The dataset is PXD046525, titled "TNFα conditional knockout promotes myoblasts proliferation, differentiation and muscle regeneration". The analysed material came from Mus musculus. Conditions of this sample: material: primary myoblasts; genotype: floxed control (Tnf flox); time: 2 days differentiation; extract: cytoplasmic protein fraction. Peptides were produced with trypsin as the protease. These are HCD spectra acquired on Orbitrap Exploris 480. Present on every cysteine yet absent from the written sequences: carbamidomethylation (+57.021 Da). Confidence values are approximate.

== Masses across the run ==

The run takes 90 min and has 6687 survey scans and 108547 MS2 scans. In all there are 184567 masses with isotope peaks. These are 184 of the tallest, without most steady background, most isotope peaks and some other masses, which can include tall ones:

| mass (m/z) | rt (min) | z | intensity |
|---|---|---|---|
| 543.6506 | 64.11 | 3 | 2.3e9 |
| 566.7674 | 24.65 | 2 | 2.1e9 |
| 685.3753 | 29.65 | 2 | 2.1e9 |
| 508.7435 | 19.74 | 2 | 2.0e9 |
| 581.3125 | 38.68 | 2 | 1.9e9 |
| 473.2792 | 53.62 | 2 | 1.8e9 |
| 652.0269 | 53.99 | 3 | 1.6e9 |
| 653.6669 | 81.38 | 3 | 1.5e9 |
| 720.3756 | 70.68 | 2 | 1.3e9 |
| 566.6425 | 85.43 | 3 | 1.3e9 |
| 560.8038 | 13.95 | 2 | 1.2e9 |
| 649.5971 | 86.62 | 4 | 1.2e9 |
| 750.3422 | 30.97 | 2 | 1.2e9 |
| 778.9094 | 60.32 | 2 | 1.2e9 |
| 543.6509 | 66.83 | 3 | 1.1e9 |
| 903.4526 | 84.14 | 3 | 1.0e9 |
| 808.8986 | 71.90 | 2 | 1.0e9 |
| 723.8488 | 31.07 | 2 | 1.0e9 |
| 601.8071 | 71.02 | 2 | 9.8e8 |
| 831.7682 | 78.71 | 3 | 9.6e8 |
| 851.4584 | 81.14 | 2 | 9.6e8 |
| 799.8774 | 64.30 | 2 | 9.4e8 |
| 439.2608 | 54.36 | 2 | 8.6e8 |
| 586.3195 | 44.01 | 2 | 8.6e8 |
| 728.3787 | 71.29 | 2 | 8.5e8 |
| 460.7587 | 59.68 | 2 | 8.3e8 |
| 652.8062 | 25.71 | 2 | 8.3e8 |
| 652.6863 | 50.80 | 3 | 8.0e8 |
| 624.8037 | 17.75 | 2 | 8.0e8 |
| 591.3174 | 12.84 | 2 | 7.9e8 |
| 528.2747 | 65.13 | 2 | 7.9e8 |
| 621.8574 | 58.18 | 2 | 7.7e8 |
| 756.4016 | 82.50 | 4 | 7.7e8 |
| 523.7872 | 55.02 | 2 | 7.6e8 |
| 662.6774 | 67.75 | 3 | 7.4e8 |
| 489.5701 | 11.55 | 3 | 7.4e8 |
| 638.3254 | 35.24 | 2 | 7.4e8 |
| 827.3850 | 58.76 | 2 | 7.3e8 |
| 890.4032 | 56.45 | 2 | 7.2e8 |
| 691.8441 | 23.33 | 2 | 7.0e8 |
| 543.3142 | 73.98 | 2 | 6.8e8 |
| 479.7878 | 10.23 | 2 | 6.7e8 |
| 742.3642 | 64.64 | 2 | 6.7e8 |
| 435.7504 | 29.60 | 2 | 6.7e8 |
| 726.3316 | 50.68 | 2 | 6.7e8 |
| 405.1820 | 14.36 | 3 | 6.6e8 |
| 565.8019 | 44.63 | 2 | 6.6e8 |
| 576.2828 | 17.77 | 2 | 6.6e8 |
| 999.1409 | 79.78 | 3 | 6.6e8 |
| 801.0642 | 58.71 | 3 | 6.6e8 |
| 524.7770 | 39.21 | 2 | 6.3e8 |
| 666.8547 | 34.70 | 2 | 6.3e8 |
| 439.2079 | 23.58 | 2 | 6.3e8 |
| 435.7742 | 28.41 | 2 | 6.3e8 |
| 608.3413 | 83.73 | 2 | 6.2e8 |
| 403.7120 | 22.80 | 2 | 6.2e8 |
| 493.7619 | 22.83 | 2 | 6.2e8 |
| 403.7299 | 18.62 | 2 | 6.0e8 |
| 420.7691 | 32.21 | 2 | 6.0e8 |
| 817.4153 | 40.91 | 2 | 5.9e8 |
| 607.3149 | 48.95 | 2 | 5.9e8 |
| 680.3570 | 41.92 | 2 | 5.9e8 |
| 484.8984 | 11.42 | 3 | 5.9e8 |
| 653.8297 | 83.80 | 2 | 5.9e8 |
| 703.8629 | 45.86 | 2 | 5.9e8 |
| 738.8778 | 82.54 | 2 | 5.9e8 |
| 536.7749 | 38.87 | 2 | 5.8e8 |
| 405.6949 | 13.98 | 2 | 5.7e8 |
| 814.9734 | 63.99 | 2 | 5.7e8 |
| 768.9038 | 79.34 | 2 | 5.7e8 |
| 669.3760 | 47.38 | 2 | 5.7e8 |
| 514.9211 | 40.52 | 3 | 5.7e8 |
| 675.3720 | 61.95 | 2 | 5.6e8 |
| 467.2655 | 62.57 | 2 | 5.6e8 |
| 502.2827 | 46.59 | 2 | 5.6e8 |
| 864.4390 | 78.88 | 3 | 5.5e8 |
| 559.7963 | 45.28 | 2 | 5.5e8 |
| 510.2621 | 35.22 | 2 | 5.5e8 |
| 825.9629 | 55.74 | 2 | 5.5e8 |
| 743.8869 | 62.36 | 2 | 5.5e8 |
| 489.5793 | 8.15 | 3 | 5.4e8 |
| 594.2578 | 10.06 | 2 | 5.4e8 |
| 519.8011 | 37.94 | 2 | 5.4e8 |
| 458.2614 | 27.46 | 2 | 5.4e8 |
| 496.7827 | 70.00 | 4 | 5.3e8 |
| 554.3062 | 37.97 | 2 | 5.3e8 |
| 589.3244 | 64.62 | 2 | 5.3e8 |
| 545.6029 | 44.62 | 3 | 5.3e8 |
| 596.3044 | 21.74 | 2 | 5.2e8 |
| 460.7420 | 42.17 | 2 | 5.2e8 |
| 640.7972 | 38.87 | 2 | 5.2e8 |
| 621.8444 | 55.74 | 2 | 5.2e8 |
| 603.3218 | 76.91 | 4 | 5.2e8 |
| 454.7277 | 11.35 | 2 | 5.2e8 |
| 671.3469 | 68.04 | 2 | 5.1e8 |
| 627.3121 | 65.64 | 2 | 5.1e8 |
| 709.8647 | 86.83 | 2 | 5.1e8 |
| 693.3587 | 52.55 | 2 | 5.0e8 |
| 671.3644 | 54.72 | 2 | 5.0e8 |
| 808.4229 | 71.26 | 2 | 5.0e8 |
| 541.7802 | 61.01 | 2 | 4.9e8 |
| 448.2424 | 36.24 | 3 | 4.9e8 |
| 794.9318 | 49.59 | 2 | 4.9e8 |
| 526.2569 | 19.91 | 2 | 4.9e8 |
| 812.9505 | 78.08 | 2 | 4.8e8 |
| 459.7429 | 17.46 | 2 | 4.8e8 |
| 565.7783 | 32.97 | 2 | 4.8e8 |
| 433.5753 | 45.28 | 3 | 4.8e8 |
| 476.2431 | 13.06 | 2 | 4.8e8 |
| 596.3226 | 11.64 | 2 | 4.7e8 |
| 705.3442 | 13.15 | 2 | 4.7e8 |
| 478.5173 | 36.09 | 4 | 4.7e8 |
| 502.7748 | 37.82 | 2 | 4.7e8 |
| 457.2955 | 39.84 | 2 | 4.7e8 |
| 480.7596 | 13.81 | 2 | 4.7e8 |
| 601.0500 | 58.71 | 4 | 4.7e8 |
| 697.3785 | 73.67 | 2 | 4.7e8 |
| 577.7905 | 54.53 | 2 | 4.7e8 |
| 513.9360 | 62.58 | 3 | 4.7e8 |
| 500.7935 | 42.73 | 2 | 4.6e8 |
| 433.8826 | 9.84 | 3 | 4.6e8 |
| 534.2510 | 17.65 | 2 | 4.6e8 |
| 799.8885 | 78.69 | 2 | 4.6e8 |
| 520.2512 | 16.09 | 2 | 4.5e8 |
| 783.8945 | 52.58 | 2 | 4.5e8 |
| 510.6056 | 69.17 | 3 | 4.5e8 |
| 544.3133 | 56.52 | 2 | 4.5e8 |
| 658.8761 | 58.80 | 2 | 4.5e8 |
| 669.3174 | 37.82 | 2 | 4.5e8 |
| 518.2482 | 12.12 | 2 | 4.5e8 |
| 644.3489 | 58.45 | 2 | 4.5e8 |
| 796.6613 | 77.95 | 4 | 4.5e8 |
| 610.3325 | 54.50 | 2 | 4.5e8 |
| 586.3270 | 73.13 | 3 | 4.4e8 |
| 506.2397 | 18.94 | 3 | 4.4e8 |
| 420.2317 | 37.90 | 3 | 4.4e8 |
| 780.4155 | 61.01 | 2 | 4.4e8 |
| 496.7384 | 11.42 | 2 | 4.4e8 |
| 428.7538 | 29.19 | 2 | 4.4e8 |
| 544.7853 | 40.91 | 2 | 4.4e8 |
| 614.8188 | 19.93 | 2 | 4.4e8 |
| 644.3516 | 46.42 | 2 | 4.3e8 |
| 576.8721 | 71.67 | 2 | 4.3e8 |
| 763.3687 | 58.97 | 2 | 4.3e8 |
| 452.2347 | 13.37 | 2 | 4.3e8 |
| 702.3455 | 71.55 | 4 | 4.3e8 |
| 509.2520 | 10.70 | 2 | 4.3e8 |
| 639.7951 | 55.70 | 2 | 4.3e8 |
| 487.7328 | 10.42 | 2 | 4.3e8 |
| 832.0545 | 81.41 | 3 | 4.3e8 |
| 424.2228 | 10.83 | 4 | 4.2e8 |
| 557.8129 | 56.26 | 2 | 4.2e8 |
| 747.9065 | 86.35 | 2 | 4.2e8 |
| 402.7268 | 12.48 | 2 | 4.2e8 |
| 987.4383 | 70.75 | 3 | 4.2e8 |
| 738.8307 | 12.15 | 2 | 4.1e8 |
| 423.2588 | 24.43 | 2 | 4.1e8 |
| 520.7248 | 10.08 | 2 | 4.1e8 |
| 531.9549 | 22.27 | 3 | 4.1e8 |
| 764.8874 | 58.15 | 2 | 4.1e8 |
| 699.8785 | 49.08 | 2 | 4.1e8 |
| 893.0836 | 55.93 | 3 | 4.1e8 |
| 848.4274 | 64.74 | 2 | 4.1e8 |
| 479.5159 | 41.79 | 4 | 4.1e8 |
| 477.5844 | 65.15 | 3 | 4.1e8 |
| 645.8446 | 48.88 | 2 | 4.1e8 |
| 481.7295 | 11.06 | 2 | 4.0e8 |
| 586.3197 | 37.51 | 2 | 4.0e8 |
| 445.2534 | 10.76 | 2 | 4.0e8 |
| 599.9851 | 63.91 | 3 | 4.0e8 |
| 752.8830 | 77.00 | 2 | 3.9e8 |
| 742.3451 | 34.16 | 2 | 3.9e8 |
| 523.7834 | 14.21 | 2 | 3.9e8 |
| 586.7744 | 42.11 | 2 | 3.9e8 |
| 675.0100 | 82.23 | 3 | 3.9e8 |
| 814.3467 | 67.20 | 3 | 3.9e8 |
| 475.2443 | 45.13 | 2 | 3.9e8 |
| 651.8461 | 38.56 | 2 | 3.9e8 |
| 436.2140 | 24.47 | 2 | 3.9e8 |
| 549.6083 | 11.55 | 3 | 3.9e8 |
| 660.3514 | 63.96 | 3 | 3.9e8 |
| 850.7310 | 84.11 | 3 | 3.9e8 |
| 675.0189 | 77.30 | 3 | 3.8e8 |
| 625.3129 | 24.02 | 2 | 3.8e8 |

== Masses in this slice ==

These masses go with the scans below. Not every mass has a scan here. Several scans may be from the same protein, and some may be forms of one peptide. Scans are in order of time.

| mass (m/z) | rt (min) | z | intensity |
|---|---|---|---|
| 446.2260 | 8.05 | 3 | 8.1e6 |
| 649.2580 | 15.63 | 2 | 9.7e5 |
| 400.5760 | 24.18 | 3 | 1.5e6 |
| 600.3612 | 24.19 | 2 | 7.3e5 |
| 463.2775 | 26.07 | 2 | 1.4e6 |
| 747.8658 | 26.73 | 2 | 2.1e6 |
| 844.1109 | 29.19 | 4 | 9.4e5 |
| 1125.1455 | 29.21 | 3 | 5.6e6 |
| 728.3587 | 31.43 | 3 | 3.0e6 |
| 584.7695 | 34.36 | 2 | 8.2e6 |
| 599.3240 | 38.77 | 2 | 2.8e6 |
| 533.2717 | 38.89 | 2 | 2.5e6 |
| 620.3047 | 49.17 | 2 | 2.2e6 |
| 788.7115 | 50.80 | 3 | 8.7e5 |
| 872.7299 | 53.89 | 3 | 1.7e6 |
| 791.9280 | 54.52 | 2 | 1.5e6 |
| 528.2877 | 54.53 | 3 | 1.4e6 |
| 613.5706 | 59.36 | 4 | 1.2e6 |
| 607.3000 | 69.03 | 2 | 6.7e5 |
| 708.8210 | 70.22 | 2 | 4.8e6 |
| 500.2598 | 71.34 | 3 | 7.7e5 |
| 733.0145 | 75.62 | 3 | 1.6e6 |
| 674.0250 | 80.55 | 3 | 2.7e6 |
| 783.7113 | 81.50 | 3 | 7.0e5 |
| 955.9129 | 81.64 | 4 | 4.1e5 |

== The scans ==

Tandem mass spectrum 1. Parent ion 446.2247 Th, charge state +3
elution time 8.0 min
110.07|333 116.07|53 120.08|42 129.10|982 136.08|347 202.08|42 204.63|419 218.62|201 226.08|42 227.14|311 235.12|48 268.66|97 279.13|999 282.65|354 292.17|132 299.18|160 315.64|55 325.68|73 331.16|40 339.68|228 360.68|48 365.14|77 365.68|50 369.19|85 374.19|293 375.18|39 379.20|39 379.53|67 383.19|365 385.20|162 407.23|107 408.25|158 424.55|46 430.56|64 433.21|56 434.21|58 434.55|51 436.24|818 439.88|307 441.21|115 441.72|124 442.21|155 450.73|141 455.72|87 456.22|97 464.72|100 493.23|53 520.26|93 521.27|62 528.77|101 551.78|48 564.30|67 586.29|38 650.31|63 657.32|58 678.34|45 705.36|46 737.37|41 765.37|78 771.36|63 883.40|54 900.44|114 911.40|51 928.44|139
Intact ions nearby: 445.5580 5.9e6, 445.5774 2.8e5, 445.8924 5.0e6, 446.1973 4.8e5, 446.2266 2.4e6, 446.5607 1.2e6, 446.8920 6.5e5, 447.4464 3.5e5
Assignments:
110.07,imm H
235.12,b2
442.21,y8-NH3 2+
450.73,y8 2+
521.27,y5
551.78,y10 2+
650.31,y6
900.44,y8
Match: PHTTLHETASSR 25%
Source protein: Phospholipid phosphatase 1 (Plpp1, Q61469), if the peptide is right

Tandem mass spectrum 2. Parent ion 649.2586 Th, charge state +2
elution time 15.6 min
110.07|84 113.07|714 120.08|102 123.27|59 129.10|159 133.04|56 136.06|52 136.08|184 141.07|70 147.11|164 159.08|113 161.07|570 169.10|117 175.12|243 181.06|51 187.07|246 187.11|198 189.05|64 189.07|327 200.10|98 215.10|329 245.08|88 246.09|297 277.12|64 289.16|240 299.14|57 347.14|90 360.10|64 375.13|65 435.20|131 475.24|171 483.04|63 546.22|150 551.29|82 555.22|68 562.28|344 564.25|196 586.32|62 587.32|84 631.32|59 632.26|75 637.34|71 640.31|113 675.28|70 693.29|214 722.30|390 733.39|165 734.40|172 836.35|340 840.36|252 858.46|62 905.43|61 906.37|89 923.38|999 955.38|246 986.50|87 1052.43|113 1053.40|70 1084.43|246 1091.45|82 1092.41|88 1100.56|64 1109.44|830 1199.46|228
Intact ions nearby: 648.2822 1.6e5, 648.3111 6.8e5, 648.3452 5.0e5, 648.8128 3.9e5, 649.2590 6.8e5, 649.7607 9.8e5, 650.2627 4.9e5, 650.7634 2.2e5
Assignments:
133.04,imm C(cam)
159.08,int GE-CO
161.07,a2
175.12,y1
187.07,int GE
189.07,b2
246.09,b3
289.16,y2
347.14,a4
375.13,b4
475.24,y3
546.22,y9-H2O 2+
555.22,y9 2+
722.30,y5
836.35,y6
923.38,y7
1092.41,y9-NH3
1109.44,y9
Match: GMGESNCSWNR 99%
Source protein: Arginine-hydroxylase NDUFAF5, mitochondrial (Ndufaf5, A2APY7)

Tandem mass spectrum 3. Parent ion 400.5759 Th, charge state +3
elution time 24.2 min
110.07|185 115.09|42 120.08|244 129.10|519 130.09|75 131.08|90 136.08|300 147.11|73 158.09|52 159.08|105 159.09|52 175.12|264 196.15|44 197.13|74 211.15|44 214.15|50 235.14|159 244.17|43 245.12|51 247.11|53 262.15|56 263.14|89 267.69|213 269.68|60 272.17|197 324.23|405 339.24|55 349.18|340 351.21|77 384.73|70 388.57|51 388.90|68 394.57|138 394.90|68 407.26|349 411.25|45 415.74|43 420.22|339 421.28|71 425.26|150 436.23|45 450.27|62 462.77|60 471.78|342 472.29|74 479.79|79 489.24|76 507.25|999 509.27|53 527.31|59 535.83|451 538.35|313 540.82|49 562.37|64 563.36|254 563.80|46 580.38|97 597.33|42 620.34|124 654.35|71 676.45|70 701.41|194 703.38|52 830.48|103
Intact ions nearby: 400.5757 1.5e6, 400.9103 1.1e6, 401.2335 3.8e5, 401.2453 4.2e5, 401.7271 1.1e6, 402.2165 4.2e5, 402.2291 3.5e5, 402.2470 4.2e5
Assignments:
158.09,y1-NH3
175.12,y1
214.15,a2
245.12,y2-NH3
262.15,y2
339.24,int IKP
349.18,y3
394.57,p-H2O 3+
394.90,p-NH3 3+
415.74,y8 2+
420.22,y4
450.27,b4-NH3
479.79,y9 2+
489.24,y5-H2O
507.25,y5
562.37,b5-H2O
563.36,b5-NH3
580.38,b5
620.34,y6
676.45,b6-NH3
830.48,y8
Match: QIKPLLSASSR 99%
Source protein: E3 ubiquitin-protein ligase HUWE1 (Huwe1, Q7TMY8)

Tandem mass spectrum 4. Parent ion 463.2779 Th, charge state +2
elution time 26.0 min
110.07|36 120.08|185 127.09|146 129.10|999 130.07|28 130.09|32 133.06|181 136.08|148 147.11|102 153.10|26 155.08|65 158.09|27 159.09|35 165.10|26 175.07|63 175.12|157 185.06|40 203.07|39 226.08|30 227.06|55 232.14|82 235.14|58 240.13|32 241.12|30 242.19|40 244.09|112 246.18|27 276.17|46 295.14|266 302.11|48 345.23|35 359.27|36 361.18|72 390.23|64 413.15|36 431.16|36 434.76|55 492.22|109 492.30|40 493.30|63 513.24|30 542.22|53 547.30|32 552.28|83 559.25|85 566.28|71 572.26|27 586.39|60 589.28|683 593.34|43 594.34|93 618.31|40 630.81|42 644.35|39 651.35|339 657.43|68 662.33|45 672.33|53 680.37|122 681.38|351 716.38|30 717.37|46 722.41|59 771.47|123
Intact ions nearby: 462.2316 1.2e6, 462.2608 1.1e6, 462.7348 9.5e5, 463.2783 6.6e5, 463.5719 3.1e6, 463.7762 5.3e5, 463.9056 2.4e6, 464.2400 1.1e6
Assignments:
127.09,a2
129.10,y1-H2O
130.09,y1-NH3
147.11,y1
155.08,b2
246.18,y2
359.27,y3
434.76,y8 2+
586.39,y5
657.43,y6
680.37,b7
771.47,y7
Match: GPNAVQLVK 90%
Source protein: E3 ubiquitin-protein ligase HUWE1 (Huwe1, Q7TMY8)
Probably co-isolated: KEWDLKPMADR/3 at m/z 463.57, with y1 175.12, y3 361.18, y4 492.22, b4 559.25, y5 589.28, b5 672.33, y6 717.37

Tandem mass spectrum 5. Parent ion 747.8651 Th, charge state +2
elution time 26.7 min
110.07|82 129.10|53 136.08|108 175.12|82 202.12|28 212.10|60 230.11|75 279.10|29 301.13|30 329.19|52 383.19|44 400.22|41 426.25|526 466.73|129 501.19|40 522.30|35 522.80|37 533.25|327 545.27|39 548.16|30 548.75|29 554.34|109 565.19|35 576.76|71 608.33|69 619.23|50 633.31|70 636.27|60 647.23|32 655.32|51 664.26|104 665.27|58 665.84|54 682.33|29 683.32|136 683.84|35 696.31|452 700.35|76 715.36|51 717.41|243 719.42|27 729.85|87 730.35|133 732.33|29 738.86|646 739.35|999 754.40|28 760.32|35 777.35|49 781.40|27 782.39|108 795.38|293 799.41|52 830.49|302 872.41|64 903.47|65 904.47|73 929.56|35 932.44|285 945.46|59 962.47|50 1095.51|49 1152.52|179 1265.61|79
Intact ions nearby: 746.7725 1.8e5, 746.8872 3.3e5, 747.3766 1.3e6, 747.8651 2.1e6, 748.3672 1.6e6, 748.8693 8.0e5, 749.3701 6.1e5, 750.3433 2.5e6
Assignments:
110.07,imm H
136.08,imm Y
175.12,y1
202.12,a2
212.10,b2-H2O
230.11,b2
301.13,int YH
383.19,b4-NH3
400.22,b4
466.73,y7 2+
533.25,y4
545.27,b5-H2O
576.76,y9 2+
633.31,y10 2+
682.33,b6-H2O
683.32,b6-NH3
683.84,y11 2+
696.31,y5
700.35,b6
738.86,p-H2O 2+
739.35,p-NH3 2+
781.40,b7-H2O
782.39,b7-NH3
795.38,y6
799.41,b7
932.44,y7
945.46,b8-NH3
962.47,b8
1095.51,y8
1152.52,y9
1265.61,y10
Match: QTLGYHVYPTCR 99%
Source protein: Nardilysin (Nrdc, Q8BHG1)

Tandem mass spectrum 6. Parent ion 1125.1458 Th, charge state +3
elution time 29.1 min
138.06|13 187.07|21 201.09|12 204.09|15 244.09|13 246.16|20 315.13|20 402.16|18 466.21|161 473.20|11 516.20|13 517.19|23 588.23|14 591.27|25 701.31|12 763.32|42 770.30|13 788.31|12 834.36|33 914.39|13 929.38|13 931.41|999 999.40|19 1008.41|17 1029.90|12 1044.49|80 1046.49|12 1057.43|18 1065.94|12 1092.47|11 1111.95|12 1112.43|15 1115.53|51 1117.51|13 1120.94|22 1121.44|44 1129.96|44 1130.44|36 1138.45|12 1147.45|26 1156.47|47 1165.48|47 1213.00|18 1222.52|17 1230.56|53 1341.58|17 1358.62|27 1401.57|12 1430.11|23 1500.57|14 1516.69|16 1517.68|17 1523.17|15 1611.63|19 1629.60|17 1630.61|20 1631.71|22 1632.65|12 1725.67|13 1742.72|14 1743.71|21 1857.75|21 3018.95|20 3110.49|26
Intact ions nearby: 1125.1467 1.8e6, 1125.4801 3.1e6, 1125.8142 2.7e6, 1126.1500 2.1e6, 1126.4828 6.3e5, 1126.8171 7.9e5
Assignments:
187.07,int EG
201.09,b2
244.09,int QD
246.16,y2
315.13,int QDA
402.16,int EGNT
466.21,y9 2+
516.20,b5
591.27,y5
763.32,y7
770.30,b8-H2O
788.31,b8
834.36,y8
914.39,y9-NH3
929.38,b18 2+
931.41,y9
999.40,b20-H2O 2+
1008.41,b20 2+
1044.49,y10
1115.53,y11
1120.94,b22-H2O 2+
1121.44,b22-NH3 2+
1129.96,b22 2+
1156.47,b23-H2O 2+
1165.48,b23 2+
1213.00,b24-H2O 2+
1230.56,y12
1341.58,y13-NH3
1358.62,y13
1500.57,b15
1516.69,y15
1517.68,y15 13C
1611.63,b16-H2O
1629.60,b16
1630.61,b16 13C
1631.71,y16
1725.67,b17-NH3
1742.72,b17
1743.71,b17 13C
1857.75,b18
Match: EAEGEGNTGSDHQSTELDGTQDAIPAGDESEAR 99%
Source protein: Isoform 2 of Sarcalumenin (Srl, Q7TQ48-1)

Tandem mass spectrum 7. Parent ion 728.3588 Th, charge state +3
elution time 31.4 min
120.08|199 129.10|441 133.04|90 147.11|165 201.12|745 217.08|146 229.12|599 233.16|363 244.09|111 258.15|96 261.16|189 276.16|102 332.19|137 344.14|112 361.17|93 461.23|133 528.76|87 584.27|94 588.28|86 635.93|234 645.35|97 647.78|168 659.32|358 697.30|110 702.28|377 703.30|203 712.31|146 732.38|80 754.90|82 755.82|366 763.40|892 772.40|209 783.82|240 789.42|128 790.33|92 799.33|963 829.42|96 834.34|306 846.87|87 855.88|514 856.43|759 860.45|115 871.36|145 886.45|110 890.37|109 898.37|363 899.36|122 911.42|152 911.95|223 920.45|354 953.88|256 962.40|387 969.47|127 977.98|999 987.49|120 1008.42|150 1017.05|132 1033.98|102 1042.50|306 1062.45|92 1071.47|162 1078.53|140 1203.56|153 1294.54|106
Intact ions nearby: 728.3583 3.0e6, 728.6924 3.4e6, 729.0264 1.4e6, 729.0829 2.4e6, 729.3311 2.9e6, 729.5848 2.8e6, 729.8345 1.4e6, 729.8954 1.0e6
Assignments:
129.10,y1-H2O
147.11,y1
201.12,a2
229.12,b2
244.09,int DQ
261.16,y2
332.19,y3
344.14,b3
461.23,y4
645.35,y6
732.38,y7
754.90,y15-NH3 2+
763.40,y15 2+
789.42,y8
856.43,y17 2+
860.45,y9
911.42,b8
911.95,y18-NH3 2+
920.45,y18 2+
969.47,y19-NH3 2+
977.98,y19 2+
1033.98,y20-NH3 2+
1042.50,y20 2+
Match: VEDQGEPRPSLDAGSAIEANK 99%
Source protein: Isoform 2 of Sarcalumenin (Srl, Q7TQ48-1)

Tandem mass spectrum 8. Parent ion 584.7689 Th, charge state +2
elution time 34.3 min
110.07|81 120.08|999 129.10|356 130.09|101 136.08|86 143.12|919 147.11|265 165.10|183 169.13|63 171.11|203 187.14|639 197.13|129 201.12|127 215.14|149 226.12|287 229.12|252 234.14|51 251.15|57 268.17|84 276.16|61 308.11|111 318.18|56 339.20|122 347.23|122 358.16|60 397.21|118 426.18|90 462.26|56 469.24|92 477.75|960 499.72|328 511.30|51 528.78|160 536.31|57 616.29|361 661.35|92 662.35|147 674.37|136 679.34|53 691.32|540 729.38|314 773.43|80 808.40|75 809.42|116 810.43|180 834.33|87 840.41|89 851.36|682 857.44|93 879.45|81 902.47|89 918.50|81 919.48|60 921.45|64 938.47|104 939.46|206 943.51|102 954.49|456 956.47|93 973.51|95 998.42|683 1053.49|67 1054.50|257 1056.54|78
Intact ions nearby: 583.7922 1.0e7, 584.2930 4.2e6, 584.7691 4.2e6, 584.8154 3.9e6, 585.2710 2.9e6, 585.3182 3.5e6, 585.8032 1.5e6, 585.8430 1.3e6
Assignments:
120.08,imm F
129.10,y1-H2O
130.09,y1-NH3
143.12,a2
147.11,y1
171.11,b2
318.18,b3
347.23,y3
426.18,y7 2+
462.26,y4
499.72,y8 2+
691.32,y6
834.33,y7-NH3
851.36,y7
998.42,y8
Match: GIFCNDDSIK 99%
Source protein: Phospholipid phosphatase 1 (Plpp1, Q61469)

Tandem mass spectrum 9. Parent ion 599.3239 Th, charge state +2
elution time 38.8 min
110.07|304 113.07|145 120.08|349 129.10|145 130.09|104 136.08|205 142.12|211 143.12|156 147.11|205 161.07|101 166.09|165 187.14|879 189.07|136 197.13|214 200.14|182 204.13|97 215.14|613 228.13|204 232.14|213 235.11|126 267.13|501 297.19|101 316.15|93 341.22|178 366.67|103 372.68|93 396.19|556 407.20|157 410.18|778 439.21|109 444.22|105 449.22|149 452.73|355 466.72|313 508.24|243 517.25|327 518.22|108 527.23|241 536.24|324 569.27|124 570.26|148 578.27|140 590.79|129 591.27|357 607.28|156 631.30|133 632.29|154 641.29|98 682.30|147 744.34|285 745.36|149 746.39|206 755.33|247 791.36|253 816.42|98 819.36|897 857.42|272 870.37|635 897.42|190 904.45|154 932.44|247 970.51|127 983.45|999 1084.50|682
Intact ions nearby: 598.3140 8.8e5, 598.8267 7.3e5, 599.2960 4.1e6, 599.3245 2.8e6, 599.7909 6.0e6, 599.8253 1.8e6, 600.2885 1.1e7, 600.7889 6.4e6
Assignments:
110.07,imm H
136.08,imm Y
200.14,a2
228.13,b2
232.14,y2
341.22,b3
372.68,y6 2+
444.22,y4
607.28,y5
744.34,y6
857.42,y7
970.51,y8
Match: NLLLHYPDGR 90%
Source protein: Isoform 2 of Sarcalumenin (Srl, Q7TQ48-1)

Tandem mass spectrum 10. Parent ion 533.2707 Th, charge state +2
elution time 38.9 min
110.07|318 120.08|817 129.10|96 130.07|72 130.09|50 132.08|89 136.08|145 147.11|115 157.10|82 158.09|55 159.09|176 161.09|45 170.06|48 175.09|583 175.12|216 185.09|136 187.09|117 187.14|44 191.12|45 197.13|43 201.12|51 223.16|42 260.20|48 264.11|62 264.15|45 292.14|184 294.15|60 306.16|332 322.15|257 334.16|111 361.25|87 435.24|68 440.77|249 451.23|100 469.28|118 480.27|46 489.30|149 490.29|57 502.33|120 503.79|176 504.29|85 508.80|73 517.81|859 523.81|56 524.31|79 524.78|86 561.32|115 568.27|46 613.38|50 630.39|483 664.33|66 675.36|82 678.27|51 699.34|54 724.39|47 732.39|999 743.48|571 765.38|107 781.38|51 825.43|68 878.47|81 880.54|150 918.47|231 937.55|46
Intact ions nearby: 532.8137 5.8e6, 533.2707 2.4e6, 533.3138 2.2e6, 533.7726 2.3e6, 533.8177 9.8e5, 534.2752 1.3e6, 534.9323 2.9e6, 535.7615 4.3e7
Assignments:
120.08,imm F
129.10,y1-H2O
130.09,y1-NH3
147.11,y1
159.09,imm W
260.20,y2
306.16,a2
334.16,b2
361.25,y3
451.23,y8-NH3 2+
490.29,y4
561.32,y5
675.36,y6
732.39,y7
918.47,y8
Match: FWGNAETLK 99%
Source protein: Nardilysin (Nrdc, Q8BHG1)

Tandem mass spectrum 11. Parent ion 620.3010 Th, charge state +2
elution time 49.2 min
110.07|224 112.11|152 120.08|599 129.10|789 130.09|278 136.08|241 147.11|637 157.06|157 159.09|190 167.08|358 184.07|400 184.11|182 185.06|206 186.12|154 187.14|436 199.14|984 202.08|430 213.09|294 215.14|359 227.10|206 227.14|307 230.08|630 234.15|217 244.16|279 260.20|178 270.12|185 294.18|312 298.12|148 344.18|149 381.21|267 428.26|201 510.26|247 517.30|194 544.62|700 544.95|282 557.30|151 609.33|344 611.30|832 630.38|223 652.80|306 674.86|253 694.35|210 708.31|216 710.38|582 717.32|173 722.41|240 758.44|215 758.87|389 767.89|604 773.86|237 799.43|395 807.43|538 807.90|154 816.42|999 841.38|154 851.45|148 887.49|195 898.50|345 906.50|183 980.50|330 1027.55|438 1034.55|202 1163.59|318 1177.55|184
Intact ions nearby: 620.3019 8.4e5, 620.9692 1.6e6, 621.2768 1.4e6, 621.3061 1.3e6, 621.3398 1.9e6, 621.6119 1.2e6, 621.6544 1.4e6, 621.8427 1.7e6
Assignments:
120.08,imm F
129.10,y1-H2O
130.09,y1-NH3
147.11,y1
234.15,y2
381.21,y3
510.26,y4
609.33,y5
611.30,p-H2O 2+
722.41,y6
841.38,b7-H2O
851.45,y7
980.50,y8
Match: QMEELVEFSK 99%
Source protein: Transmembrane protein 62 (Tmem62, Q8BXJ9)
Probably co-isolated: NDPDAGKEFEQIEQLK/3 at m/z 620.97, with b2 230.08, y2 260.20, y4 517.30, y5 630.38, y6 758.44, y7 887.49

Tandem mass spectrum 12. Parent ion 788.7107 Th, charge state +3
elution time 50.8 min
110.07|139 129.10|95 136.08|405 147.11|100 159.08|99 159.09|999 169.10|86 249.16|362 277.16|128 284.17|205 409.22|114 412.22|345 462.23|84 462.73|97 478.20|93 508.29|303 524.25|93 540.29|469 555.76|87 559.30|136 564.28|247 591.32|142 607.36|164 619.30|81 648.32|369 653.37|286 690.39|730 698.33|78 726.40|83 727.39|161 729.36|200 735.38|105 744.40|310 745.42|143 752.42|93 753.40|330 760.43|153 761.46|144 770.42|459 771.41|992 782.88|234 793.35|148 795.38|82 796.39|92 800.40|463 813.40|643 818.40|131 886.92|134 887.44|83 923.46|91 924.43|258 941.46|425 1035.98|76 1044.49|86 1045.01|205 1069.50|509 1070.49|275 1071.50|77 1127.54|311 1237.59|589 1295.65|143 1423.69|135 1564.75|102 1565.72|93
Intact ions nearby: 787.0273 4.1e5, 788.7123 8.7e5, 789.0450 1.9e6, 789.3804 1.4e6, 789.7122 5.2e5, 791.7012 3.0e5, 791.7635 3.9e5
Assignments:
110.07,imm H
129.10,y1-H2O
136.08,imm Y
147.11,y1
159.09,imm W
169.10,int AP
249.16,a2
277.16,b2
284.17,y2
462.73,y8-NH3 2+
540.29,y5
555.76,y9-NH3 2+
564.28,y9 2+
619.30,b12 2+
648.32,y11 2+
653.37,y6
729.36,b6
782.88,y14 2+
800.40,b7
813.40,y7
818.40,y15 2+
886.92,y16 2+
924.43,y8-NH3
941.46,y8
1035.98,y19-NH3 2+
1044.49,y19 2+
1069.50,b10
1127.54,y9
1237.59,b12
1295.65,y11
1423.69,b13
1564.75,y14
Match: YLSDLHAPGDPAWQCIGAQHK 99%
Source protein: Exocyst complex component 2 (Exoc2, Q9D4H1)

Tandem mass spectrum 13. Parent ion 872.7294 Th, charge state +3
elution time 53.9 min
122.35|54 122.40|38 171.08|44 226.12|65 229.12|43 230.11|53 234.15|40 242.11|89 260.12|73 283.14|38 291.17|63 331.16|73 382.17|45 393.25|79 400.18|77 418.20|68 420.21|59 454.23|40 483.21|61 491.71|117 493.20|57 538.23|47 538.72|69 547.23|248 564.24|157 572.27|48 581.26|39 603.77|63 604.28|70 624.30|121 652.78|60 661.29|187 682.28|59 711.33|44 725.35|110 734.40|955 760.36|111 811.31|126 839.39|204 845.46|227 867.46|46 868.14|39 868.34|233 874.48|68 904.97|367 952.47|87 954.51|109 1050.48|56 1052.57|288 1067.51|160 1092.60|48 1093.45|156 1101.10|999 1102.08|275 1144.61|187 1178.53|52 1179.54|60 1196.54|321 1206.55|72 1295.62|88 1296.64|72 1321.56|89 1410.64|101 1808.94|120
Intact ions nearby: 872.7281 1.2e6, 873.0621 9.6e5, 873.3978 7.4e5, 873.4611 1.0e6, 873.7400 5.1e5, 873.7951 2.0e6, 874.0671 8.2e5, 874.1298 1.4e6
Assignments:
230.11,b3
234.15,y2
283.14,int GPQ
291.17,y3
420.21,y4
454.23,int PQLD
483.21,b10 2+
538.23,b11-H2O 2+
538.72,b11-NH3 2+
547.23,b11 2+
603.77,b12 2+
604.28,b12 2+ 13C
624.30,y6
652.78,b13-NH3 2+
661.29,b13 2+
682.28,b7
725.35,y7
839.39,y8
868.34,b9
952.47,y9
1050.48,y10-NH3
1067.51,y10
1093.45,b11
1178.53,y11-H2O
1179.54,y11-H2O 13C
1196.54,y11
1206.55,b12
1295.62,y12
1321.56,b13
1410.64,y13
Match: GATGHEEEGPQLDVEDLNTGFEGSK 99%
Source protein: Isoform 2 of Sarcalumenin (Srl, Q7TQ48-1)

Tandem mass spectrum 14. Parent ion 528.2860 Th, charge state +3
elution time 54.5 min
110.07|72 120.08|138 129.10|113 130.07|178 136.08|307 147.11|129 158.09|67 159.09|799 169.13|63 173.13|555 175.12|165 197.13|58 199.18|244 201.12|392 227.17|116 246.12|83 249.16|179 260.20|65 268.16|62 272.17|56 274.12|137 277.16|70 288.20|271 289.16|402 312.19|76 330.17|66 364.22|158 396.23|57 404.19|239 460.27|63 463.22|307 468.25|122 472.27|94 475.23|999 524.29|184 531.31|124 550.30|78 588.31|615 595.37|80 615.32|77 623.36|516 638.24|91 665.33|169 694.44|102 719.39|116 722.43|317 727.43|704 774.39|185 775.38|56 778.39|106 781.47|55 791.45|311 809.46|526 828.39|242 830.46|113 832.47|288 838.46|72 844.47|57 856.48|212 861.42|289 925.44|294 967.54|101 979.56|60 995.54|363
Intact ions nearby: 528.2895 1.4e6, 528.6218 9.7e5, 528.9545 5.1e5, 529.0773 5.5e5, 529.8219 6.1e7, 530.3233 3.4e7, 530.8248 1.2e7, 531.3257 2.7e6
Assignments:
158.09,y1-NH3
159.09,imm W
175.12,y1
246.12,int SW-CO
274.12,int SW
289.16,y3
312.19,b6 2+
396.23,b8-H2O 2+
404.19,y4
475.23,y5
524.29,b5
588.31,y6
595.37,a6
623.36,b6
694.44,a7
722.43,b7
774.39,y7
781.47,a8
791.45,b8-H2O
809.46,b8
861.42,y8
995.54,b9
Match: RPQAAVVSWLADGGR 99%
Source protein: Glucoside xylosyltransferase 1 (Gxylt1, Q3UHH8)

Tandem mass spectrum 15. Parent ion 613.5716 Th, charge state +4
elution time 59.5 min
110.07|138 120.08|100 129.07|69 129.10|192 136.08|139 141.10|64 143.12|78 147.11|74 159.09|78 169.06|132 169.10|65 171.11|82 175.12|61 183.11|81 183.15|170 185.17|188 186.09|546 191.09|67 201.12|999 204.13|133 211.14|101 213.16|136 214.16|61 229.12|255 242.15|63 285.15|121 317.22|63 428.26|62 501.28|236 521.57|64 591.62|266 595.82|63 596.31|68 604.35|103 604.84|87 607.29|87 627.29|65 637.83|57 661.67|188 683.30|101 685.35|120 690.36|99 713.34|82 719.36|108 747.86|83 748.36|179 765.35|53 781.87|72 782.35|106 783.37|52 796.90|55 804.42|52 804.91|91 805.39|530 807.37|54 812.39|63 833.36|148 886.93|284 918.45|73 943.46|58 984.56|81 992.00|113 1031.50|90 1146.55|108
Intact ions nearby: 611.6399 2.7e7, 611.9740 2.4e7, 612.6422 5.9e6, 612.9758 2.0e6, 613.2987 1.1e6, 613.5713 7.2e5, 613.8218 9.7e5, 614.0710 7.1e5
Assignments:
110.07,imm H
169.06,b2-NH3
175.12,y1
186.09,b2
285.15,b3
501.28,y4
521.57,y14 3+
591.62,y16 3+
661.67,y18 3+
685.35,y19 3+
713.34,y13 2+
781.87,y14 2+
833.36,y7
886.93,y16 2+
943.46,y17 2+
992.00,y18 2+
Match: GQVLAPLPIHGVADHLGCDPQTR 99%
Source protein: E3 ubiquitin-protein ligase RNF130 (Rnf130, Q8VEM1)

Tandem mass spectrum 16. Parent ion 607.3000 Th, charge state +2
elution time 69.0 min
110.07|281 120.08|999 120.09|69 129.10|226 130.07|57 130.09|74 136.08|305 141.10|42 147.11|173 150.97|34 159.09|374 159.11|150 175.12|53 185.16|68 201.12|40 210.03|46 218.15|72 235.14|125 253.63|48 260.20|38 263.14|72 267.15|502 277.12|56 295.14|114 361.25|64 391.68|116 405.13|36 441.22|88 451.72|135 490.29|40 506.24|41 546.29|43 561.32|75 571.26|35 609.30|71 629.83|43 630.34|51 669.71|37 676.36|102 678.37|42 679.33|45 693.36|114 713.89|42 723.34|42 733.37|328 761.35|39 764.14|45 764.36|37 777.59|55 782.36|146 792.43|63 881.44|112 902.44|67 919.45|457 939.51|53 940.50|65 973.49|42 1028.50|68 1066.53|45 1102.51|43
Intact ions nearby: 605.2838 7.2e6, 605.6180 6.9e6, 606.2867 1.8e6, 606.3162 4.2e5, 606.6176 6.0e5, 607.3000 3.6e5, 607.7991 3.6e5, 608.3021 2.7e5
Against scan 10, this peptide measures about 148.06 Da heavier. The peaks in common include scan 10's y1, y2, y3, y4 and y5. Moved by the same mass: that scan's y8 to 1066.53 (y9 here).
Assignments:
120.08,imm F
129.10,y1-H2O
130.09,y1-NH3
147.11,y1
159.09,imm W
260.20,y2
267.15,a2
295.14,b2
361.25,y3
451.72,y8-NH3 2+
490.29,y4
561.32,y5
676.36,y6
733.37,y7
902.44,y8-NH3
919.45,y8
1066.53,y9
Match: FFWGN[Deamidated]AETLK 99%
Source protein: Nardilysin (Nrdc, Q8BHG1)

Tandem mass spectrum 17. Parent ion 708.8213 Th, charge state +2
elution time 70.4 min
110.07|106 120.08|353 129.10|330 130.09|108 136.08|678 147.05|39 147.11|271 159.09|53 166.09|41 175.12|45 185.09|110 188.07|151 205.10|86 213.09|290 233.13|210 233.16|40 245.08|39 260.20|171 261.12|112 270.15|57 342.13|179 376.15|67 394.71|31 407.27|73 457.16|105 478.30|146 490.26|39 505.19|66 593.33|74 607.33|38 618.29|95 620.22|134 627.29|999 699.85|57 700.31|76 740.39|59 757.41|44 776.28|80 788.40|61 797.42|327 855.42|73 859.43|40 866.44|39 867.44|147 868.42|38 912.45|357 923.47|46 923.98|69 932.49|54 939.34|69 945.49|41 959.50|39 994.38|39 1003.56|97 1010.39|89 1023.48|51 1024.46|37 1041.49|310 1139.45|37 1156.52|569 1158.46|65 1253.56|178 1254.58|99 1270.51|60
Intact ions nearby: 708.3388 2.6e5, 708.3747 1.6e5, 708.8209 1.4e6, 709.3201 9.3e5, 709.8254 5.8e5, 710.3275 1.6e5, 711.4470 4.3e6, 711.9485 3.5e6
Assignments:
120.08,imm F
129.10,y1-H2O
130.09,y1-NH3
136.08,imm Y
147.11,y1
185.09,int PD-CO
205.10,int GF
213.09,int PD
233.13,a2
245.08,int DE
260.20,y2
261.12,b2
342.13,int PDE
376.15,b3
407.27,y3
457.16,int PDEN[Deamidated]
478.30,y4
505.19,b4
593.33,y5
618.29,y11-H2O 2+
620.22,b5
627.29,y11 2+
700.31,p-NH3 2+
740.39,y6
797.42,y7
912.45,y8
939.34,b8
1010.39,b9
1023.48,y9-H2O
1024.46,y9-NH3
1041.49,y9
1139.45,b10-H2O
1156.52,y10
1253.56,y11
1270.51,b11
Match: YPDEN[Deamidated]GFDAFLK 99%
Source protein: Nardilysin (Nrdc, Q8BHG1)

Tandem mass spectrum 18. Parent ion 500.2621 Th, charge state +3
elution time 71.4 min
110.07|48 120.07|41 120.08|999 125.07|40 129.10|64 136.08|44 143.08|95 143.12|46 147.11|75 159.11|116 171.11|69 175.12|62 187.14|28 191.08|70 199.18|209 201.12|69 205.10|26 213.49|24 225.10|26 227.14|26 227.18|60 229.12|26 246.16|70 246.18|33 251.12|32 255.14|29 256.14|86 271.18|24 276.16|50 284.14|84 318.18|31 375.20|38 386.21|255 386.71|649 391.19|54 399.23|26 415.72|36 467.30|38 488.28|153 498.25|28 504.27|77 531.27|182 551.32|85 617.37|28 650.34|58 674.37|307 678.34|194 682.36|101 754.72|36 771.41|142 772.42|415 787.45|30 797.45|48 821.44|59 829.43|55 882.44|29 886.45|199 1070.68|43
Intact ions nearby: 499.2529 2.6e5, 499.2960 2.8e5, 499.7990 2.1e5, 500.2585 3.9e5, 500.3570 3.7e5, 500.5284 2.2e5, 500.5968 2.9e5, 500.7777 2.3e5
Assignments:
120.08,imm F
129.10,y1-H2O
136.08,imm Y
147.11,y1
276.16,y2
391.19,y3
498.25,b8 2+
504.27,y4
531.27,b4
650.34,a5
674.37,y6
678.34,b5
821.44,y7
882.44,b7
Match: RPYNFFGILDEK 99%
Source protein: Transmembrane protein 62 (Tmem62, Q8BXJ9)
Probably co-isolated: LGFMSAFVK/2 at m/z 500.27, with b2 171.11, y2 246.18, b3 318.18, y5 551.32, y6 682.36, y7 829.43, y8 886.45

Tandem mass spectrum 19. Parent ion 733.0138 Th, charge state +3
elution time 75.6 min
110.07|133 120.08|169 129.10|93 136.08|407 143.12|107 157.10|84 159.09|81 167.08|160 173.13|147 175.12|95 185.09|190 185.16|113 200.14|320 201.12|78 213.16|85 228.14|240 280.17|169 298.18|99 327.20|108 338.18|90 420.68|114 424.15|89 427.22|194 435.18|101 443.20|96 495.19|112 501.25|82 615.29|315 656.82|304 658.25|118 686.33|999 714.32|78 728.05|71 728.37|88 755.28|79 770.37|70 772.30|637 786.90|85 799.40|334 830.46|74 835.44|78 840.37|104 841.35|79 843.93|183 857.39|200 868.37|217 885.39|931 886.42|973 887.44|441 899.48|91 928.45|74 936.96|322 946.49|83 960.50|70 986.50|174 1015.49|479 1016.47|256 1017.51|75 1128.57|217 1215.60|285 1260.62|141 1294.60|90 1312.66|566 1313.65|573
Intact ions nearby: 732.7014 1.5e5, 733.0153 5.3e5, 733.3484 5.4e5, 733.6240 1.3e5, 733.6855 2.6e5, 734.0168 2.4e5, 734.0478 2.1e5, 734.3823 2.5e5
Assignments:
110.07,imm H
136.08,imm Y
157.10,int PS-CO
167.08,int PS-H2O
173.13,int SL-CO
175.12,y1
185.09,int PS
200.14,int NI-CO
201.12,int SL
228.14,int NI
280.17,int IPS-H2O
298.18,int IPS
338.18,y2
424.15,b4
427.22,int PSLE
443.20,b8 2+
495.19,b5
501.25,y3
615.29,y4
656.82,y11 2+
658.25,b6
686.33,y5
755.28,b7-NH3
772.30,b7
799.40,y6
840.37,b16-NH3 2+
857.39,a8
868.37,b8-NH3
885.39,b8
886.42,y7
887.44,y15 2+
1015.49,y8
1128.57,y9
1215.60,y10
1312.66,y11
1313.65,y11 13C
Match: GNHDAYNIPSLESIANYYR 99%
Source protein: Transmembrane protein 62 (Tmem62, Q8BXJ9)

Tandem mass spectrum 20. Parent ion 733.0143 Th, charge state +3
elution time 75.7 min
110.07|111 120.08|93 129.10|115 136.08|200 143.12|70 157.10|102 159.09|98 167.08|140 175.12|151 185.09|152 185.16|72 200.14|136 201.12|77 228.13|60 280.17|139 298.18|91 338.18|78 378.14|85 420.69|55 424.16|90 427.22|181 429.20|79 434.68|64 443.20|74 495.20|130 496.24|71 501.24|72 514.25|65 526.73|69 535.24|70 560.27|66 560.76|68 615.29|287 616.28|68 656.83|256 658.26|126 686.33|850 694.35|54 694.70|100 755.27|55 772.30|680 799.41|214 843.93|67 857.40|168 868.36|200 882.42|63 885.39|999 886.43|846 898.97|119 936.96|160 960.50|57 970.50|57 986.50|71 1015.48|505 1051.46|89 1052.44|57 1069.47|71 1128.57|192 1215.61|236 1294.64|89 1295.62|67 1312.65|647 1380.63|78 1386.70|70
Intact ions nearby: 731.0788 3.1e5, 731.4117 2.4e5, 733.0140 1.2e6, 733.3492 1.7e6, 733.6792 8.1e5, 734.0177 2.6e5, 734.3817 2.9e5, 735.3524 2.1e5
The same precursor as scan 19 and at about the same time. Shared peaks include scan 19's y5, y6, y7, y8, y9, y10, y11 and y11 2+.
Assignments:
110.07,imm H
136.08,imm Y
157.10,int PS-CO
167.08,int PS-H2O
175.12,y1
185.09,int PS
200.14,int NI-CO
201.12,int SL
228.13,int NI
280.17,int IPS-H2O
298.18,int IPS
338.18,y2
378.14,b7-NH3 2+
424.16,b4
427.22,int PSLE
434.68,b8-NH3 2+
443.20,b8 2+
495.20,b5
501.24,y3
514.25,int PSLES
526.73,b10-NH3 2+
535.24,b10 2+
615.29,y4
656.83,y11 2+
658.26,b6
686.33,y5
755.27,b7-NH3
772.30,b7
799.41,y6
868.36,b8-NH3
885.39,b8
886.43,y7
1015.48,y8
1051.46,b10-H2O
1052.44,b10-NH3
1069.47,b10
1128.57,y9
1215.61,y10
1294.64,y11-H2O
1295.62,y11-NH3
1312.65,y11
1380.63,b13-H2O
Match: GNHDAYNIPSLESIANYYR 99%
Source protein: Transmembrane protein 62 (Tmem62, Q8BXJ9)

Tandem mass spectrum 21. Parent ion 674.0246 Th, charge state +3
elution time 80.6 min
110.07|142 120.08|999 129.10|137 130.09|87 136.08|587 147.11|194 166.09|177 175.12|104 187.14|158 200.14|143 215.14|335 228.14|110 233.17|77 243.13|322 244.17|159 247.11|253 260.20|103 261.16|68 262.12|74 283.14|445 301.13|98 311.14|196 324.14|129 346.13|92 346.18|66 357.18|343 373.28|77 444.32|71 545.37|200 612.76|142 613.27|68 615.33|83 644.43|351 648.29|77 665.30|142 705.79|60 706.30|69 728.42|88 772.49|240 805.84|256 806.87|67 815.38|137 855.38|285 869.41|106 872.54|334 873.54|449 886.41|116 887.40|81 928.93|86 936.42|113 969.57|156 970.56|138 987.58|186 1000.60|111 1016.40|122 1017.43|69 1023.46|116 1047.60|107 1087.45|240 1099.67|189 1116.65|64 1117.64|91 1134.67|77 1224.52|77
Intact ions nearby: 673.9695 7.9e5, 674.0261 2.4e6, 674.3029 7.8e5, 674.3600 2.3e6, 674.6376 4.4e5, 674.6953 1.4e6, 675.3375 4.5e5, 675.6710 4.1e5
Assignments:
120.08,imm F
129.10,y1-H2O
130.09,y1-NH3
147.11,y1
187.14,y3 2+
200.14,int NL-CO
215.14,a2
228.14,int NL
243.13,b2
260.20,y2
262.12,int FN
346.13,int TED
357.18,b3
373.28,y3
444.32,y4
545.37,y5
644.43,y6
772.49,y7
815.38,b7
873.54,y8
886.41,b8
969.57,y9-H2O
970.56,y9-NH3
987.58,y9
1116.65,y10-H2O
1117.64,y10-NH3
1134.67,y10
Match: IENLTEDAFNTQVTALIK 99%
Source protein: Nardilysin (Nrdc, Q8BHG1)

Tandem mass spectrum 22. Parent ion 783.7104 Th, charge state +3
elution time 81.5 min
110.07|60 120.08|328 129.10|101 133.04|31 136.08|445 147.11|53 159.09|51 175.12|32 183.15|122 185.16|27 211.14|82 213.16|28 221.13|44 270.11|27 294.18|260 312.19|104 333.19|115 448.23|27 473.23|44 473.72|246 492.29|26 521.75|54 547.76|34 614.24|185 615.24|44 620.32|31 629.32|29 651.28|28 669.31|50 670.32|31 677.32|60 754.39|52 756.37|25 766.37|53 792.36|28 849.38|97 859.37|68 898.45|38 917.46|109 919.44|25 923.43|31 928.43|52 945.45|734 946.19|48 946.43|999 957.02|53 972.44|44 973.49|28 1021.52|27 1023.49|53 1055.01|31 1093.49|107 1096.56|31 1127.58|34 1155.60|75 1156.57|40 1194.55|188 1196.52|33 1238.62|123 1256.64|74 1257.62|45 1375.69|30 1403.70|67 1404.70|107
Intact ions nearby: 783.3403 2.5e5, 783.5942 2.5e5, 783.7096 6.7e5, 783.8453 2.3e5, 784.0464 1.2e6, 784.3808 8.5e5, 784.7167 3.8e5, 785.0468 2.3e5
Assignments:
120.08,imm F
129.10,y1-H2O
136.08,imm Y
147.11,y1
159.09,imm W
183.15,int PI-CO
211.14,int PI
270.11,int PGD
294.18,int PIT-H2O
312.19,int PIT
333.19,y2
448.23,y3
473.23,b7 2+
473.72,y9 2+
521.75,b8 2+
651.28,b5-H2O
669.31,b5
677.32,y6
792.36,y7
849.38,y8
917.46,a7
928.43,b7-NH3
945.45,b7
946.43,y9
1023.49,y18 2+
1093.49,y10
1155.60,b9
1194.55,y11
1238.62,b10-H2O
1256.64,b10
1403.70,b11
1404.70,y13
Match: RFDYSLYPITFPGDSAADWK 99%
Source protein: Glucoside xylosyltransferase 1 (Gxylt1, Q3UHH8)

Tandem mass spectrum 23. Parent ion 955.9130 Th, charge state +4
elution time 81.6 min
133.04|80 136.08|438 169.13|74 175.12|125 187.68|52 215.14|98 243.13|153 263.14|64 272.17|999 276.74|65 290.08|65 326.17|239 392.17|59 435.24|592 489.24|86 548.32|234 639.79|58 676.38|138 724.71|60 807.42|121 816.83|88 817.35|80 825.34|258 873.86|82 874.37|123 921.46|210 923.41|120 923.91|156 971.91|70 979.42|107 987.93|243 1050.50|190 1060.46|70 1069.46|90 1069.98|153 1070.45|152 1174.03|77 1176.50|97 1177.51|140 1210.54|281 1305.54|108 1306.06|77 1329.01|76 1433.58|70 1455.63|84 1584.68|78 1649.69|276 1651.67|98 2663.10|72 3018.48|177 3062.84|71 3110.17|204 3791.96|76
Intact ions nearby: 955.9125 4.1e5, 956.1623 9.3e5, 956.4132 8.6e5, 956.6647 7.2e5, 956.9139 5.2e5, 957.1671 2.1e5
Assignments:
133.04,imm C(cam)
136.08,imm Y
175.12,y1
215.14,a2
243.13,b2
263.14,int YV
272.17,y2
290.08,int CE
326.17,int PVE
435.24,y3
489.24,int PVEY
548.32,y4
676.38,y5
807.42,y6
816.83,b13-NH3 2+
825.34,b13 2+
873.86,b14 2+
874.37,b14 2+ 13C
921.46,y7
923.41,b15 2+
923.91,y14 2+
979.42,b16-NH3 2+
987.93,b16 2+
1050.50,y8
1060.46,b17-H2O 2+
1069.46,b17 2+
1176.50,b9
1177.51,b9 13C
1210.54,y9
1305.54,b10
1306.06,b21 2+
1433.58,b11
1455.63,y11
1584.68,y12
1649.69,b13
Match: IEDNEFHYQEQTDPVEYVENMCENMQLYPR 99%
Source protein: Nardilysin (Nrdc, Q8BHG1)

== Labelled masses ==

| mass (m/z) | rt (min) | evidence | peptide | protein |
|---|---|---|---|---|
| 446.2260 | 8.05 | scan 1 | PHTTLHETASSR (only a guess) | Plpp1, if the peptide is right |
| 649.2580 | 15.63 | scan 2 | GMGESNCSWNR | Ndufaf5 |
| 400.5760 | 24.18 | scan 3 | QIKPLLSASSR | Huwe1 |
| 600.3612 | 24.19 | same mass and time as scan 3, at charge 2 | QIKPLLSASSR | Huwe1 |
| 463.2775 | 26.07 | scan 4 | GPNAVQLVK | Huwe1 |
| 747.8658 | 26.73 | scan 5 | QTLGYHVYPTCR | Nrdc |
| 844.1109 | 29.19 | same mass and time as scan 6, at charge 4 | EAEGEGNTGSDHQSTELDGTQDAIPAGDESEAR | Srl |
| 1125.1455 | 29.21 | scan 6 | EAEGEGNTGSDHQSTELDGTQDAIPAGDESEAR | Srl |
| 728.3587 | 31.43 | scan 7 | VEDQGEPRPSLDAGSAIEANK | Srl |
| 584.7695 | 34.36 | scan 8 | GIFCNDDSIK | Plpp1 |
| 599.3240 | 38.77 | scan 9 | NLLLHYPDGR | Srl |
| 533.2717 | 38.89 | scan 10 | FWGNAETLK | Nrdc |
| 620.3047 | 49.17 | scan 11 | QMEELVEFSK | Tmem62 |
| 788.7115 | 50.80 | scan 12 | YLSDLHAPGDPAWQCIGAQHK | Exoc2 |
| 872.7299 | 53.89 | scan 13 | GATGHEEEGPQLDVEDLNTGFEGSK | Srl |
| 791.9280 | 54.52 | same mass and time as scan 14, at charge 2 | RPQAAVVSWLADGGR | Gxylt1 |
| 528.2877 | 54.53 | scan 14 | RPQAAVVSWLADGGR | Gxylt1 |
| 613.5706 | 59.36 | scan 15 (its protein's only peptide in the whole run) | GQVLAPLPIHGVADHLGCDPQTR | Rnf130 (rests on one peptide) |
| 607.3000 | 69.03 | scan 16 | FFWGN[Deamidated]AETLK | Nrdc |
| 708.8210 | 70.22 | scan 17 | YPDEN[Deamidated]GFDAFLK | Nrdc |
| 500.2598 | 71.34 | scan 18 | RPYNFFGILDEK | Tmem62 |
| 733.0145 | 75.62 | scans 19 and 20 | GNHDAYNIPSLESIANYYR | Tmem62 |
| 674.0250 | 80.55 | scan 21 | IENLTEDAFNTQVTALIK | Nrdc |
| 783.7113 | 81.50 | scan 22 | RFDYSLYPITFPGDSAADWK | Gxylt1 |
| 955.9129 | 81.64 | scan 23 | IEDNEFHYQEQTDPVEYVENMCENMQLYPR | Nrdc |

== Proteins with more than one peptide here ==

- Scans 3 and 4: 2 peptides of E3 ubiquitin-protein ligase HUWE1 (Huwe1, Q7TMY8). These scans cover residues 1048-1058 and 1918-1926 of its 4377 residues.
- Scans 5, 10, 16, 17, 21 and 23: 6 peptides of Nardilysin (Nrdc, Q8BHG1). These scans cover residues 257-268, 354-363, 559-588, 967-978 and 1017-1034 of its 1161 residues.
- Scans 6, 7, 9 and 13: 4 peptides of Isoform 2 of Sarcalumenin (Srl, Q7TQ48-1). These scans cover residues 65-74, 215-247, 308-328 and 409-433 of its 910 residues.
- Scans 11, 18, 19 and 20: 3 peptides of Transmembrane protein 62 (Tmem62, Q8BXJ9). These scans cover residues 141-159 and 196-217 of its 643 residues.
- Scans 14 and 22: 2 peptides of Glucoside xylosyltransferase 1 (Gxylt1, Q3UHH8). These scans cover residues 39-53 and 135-154 of its 404 residues.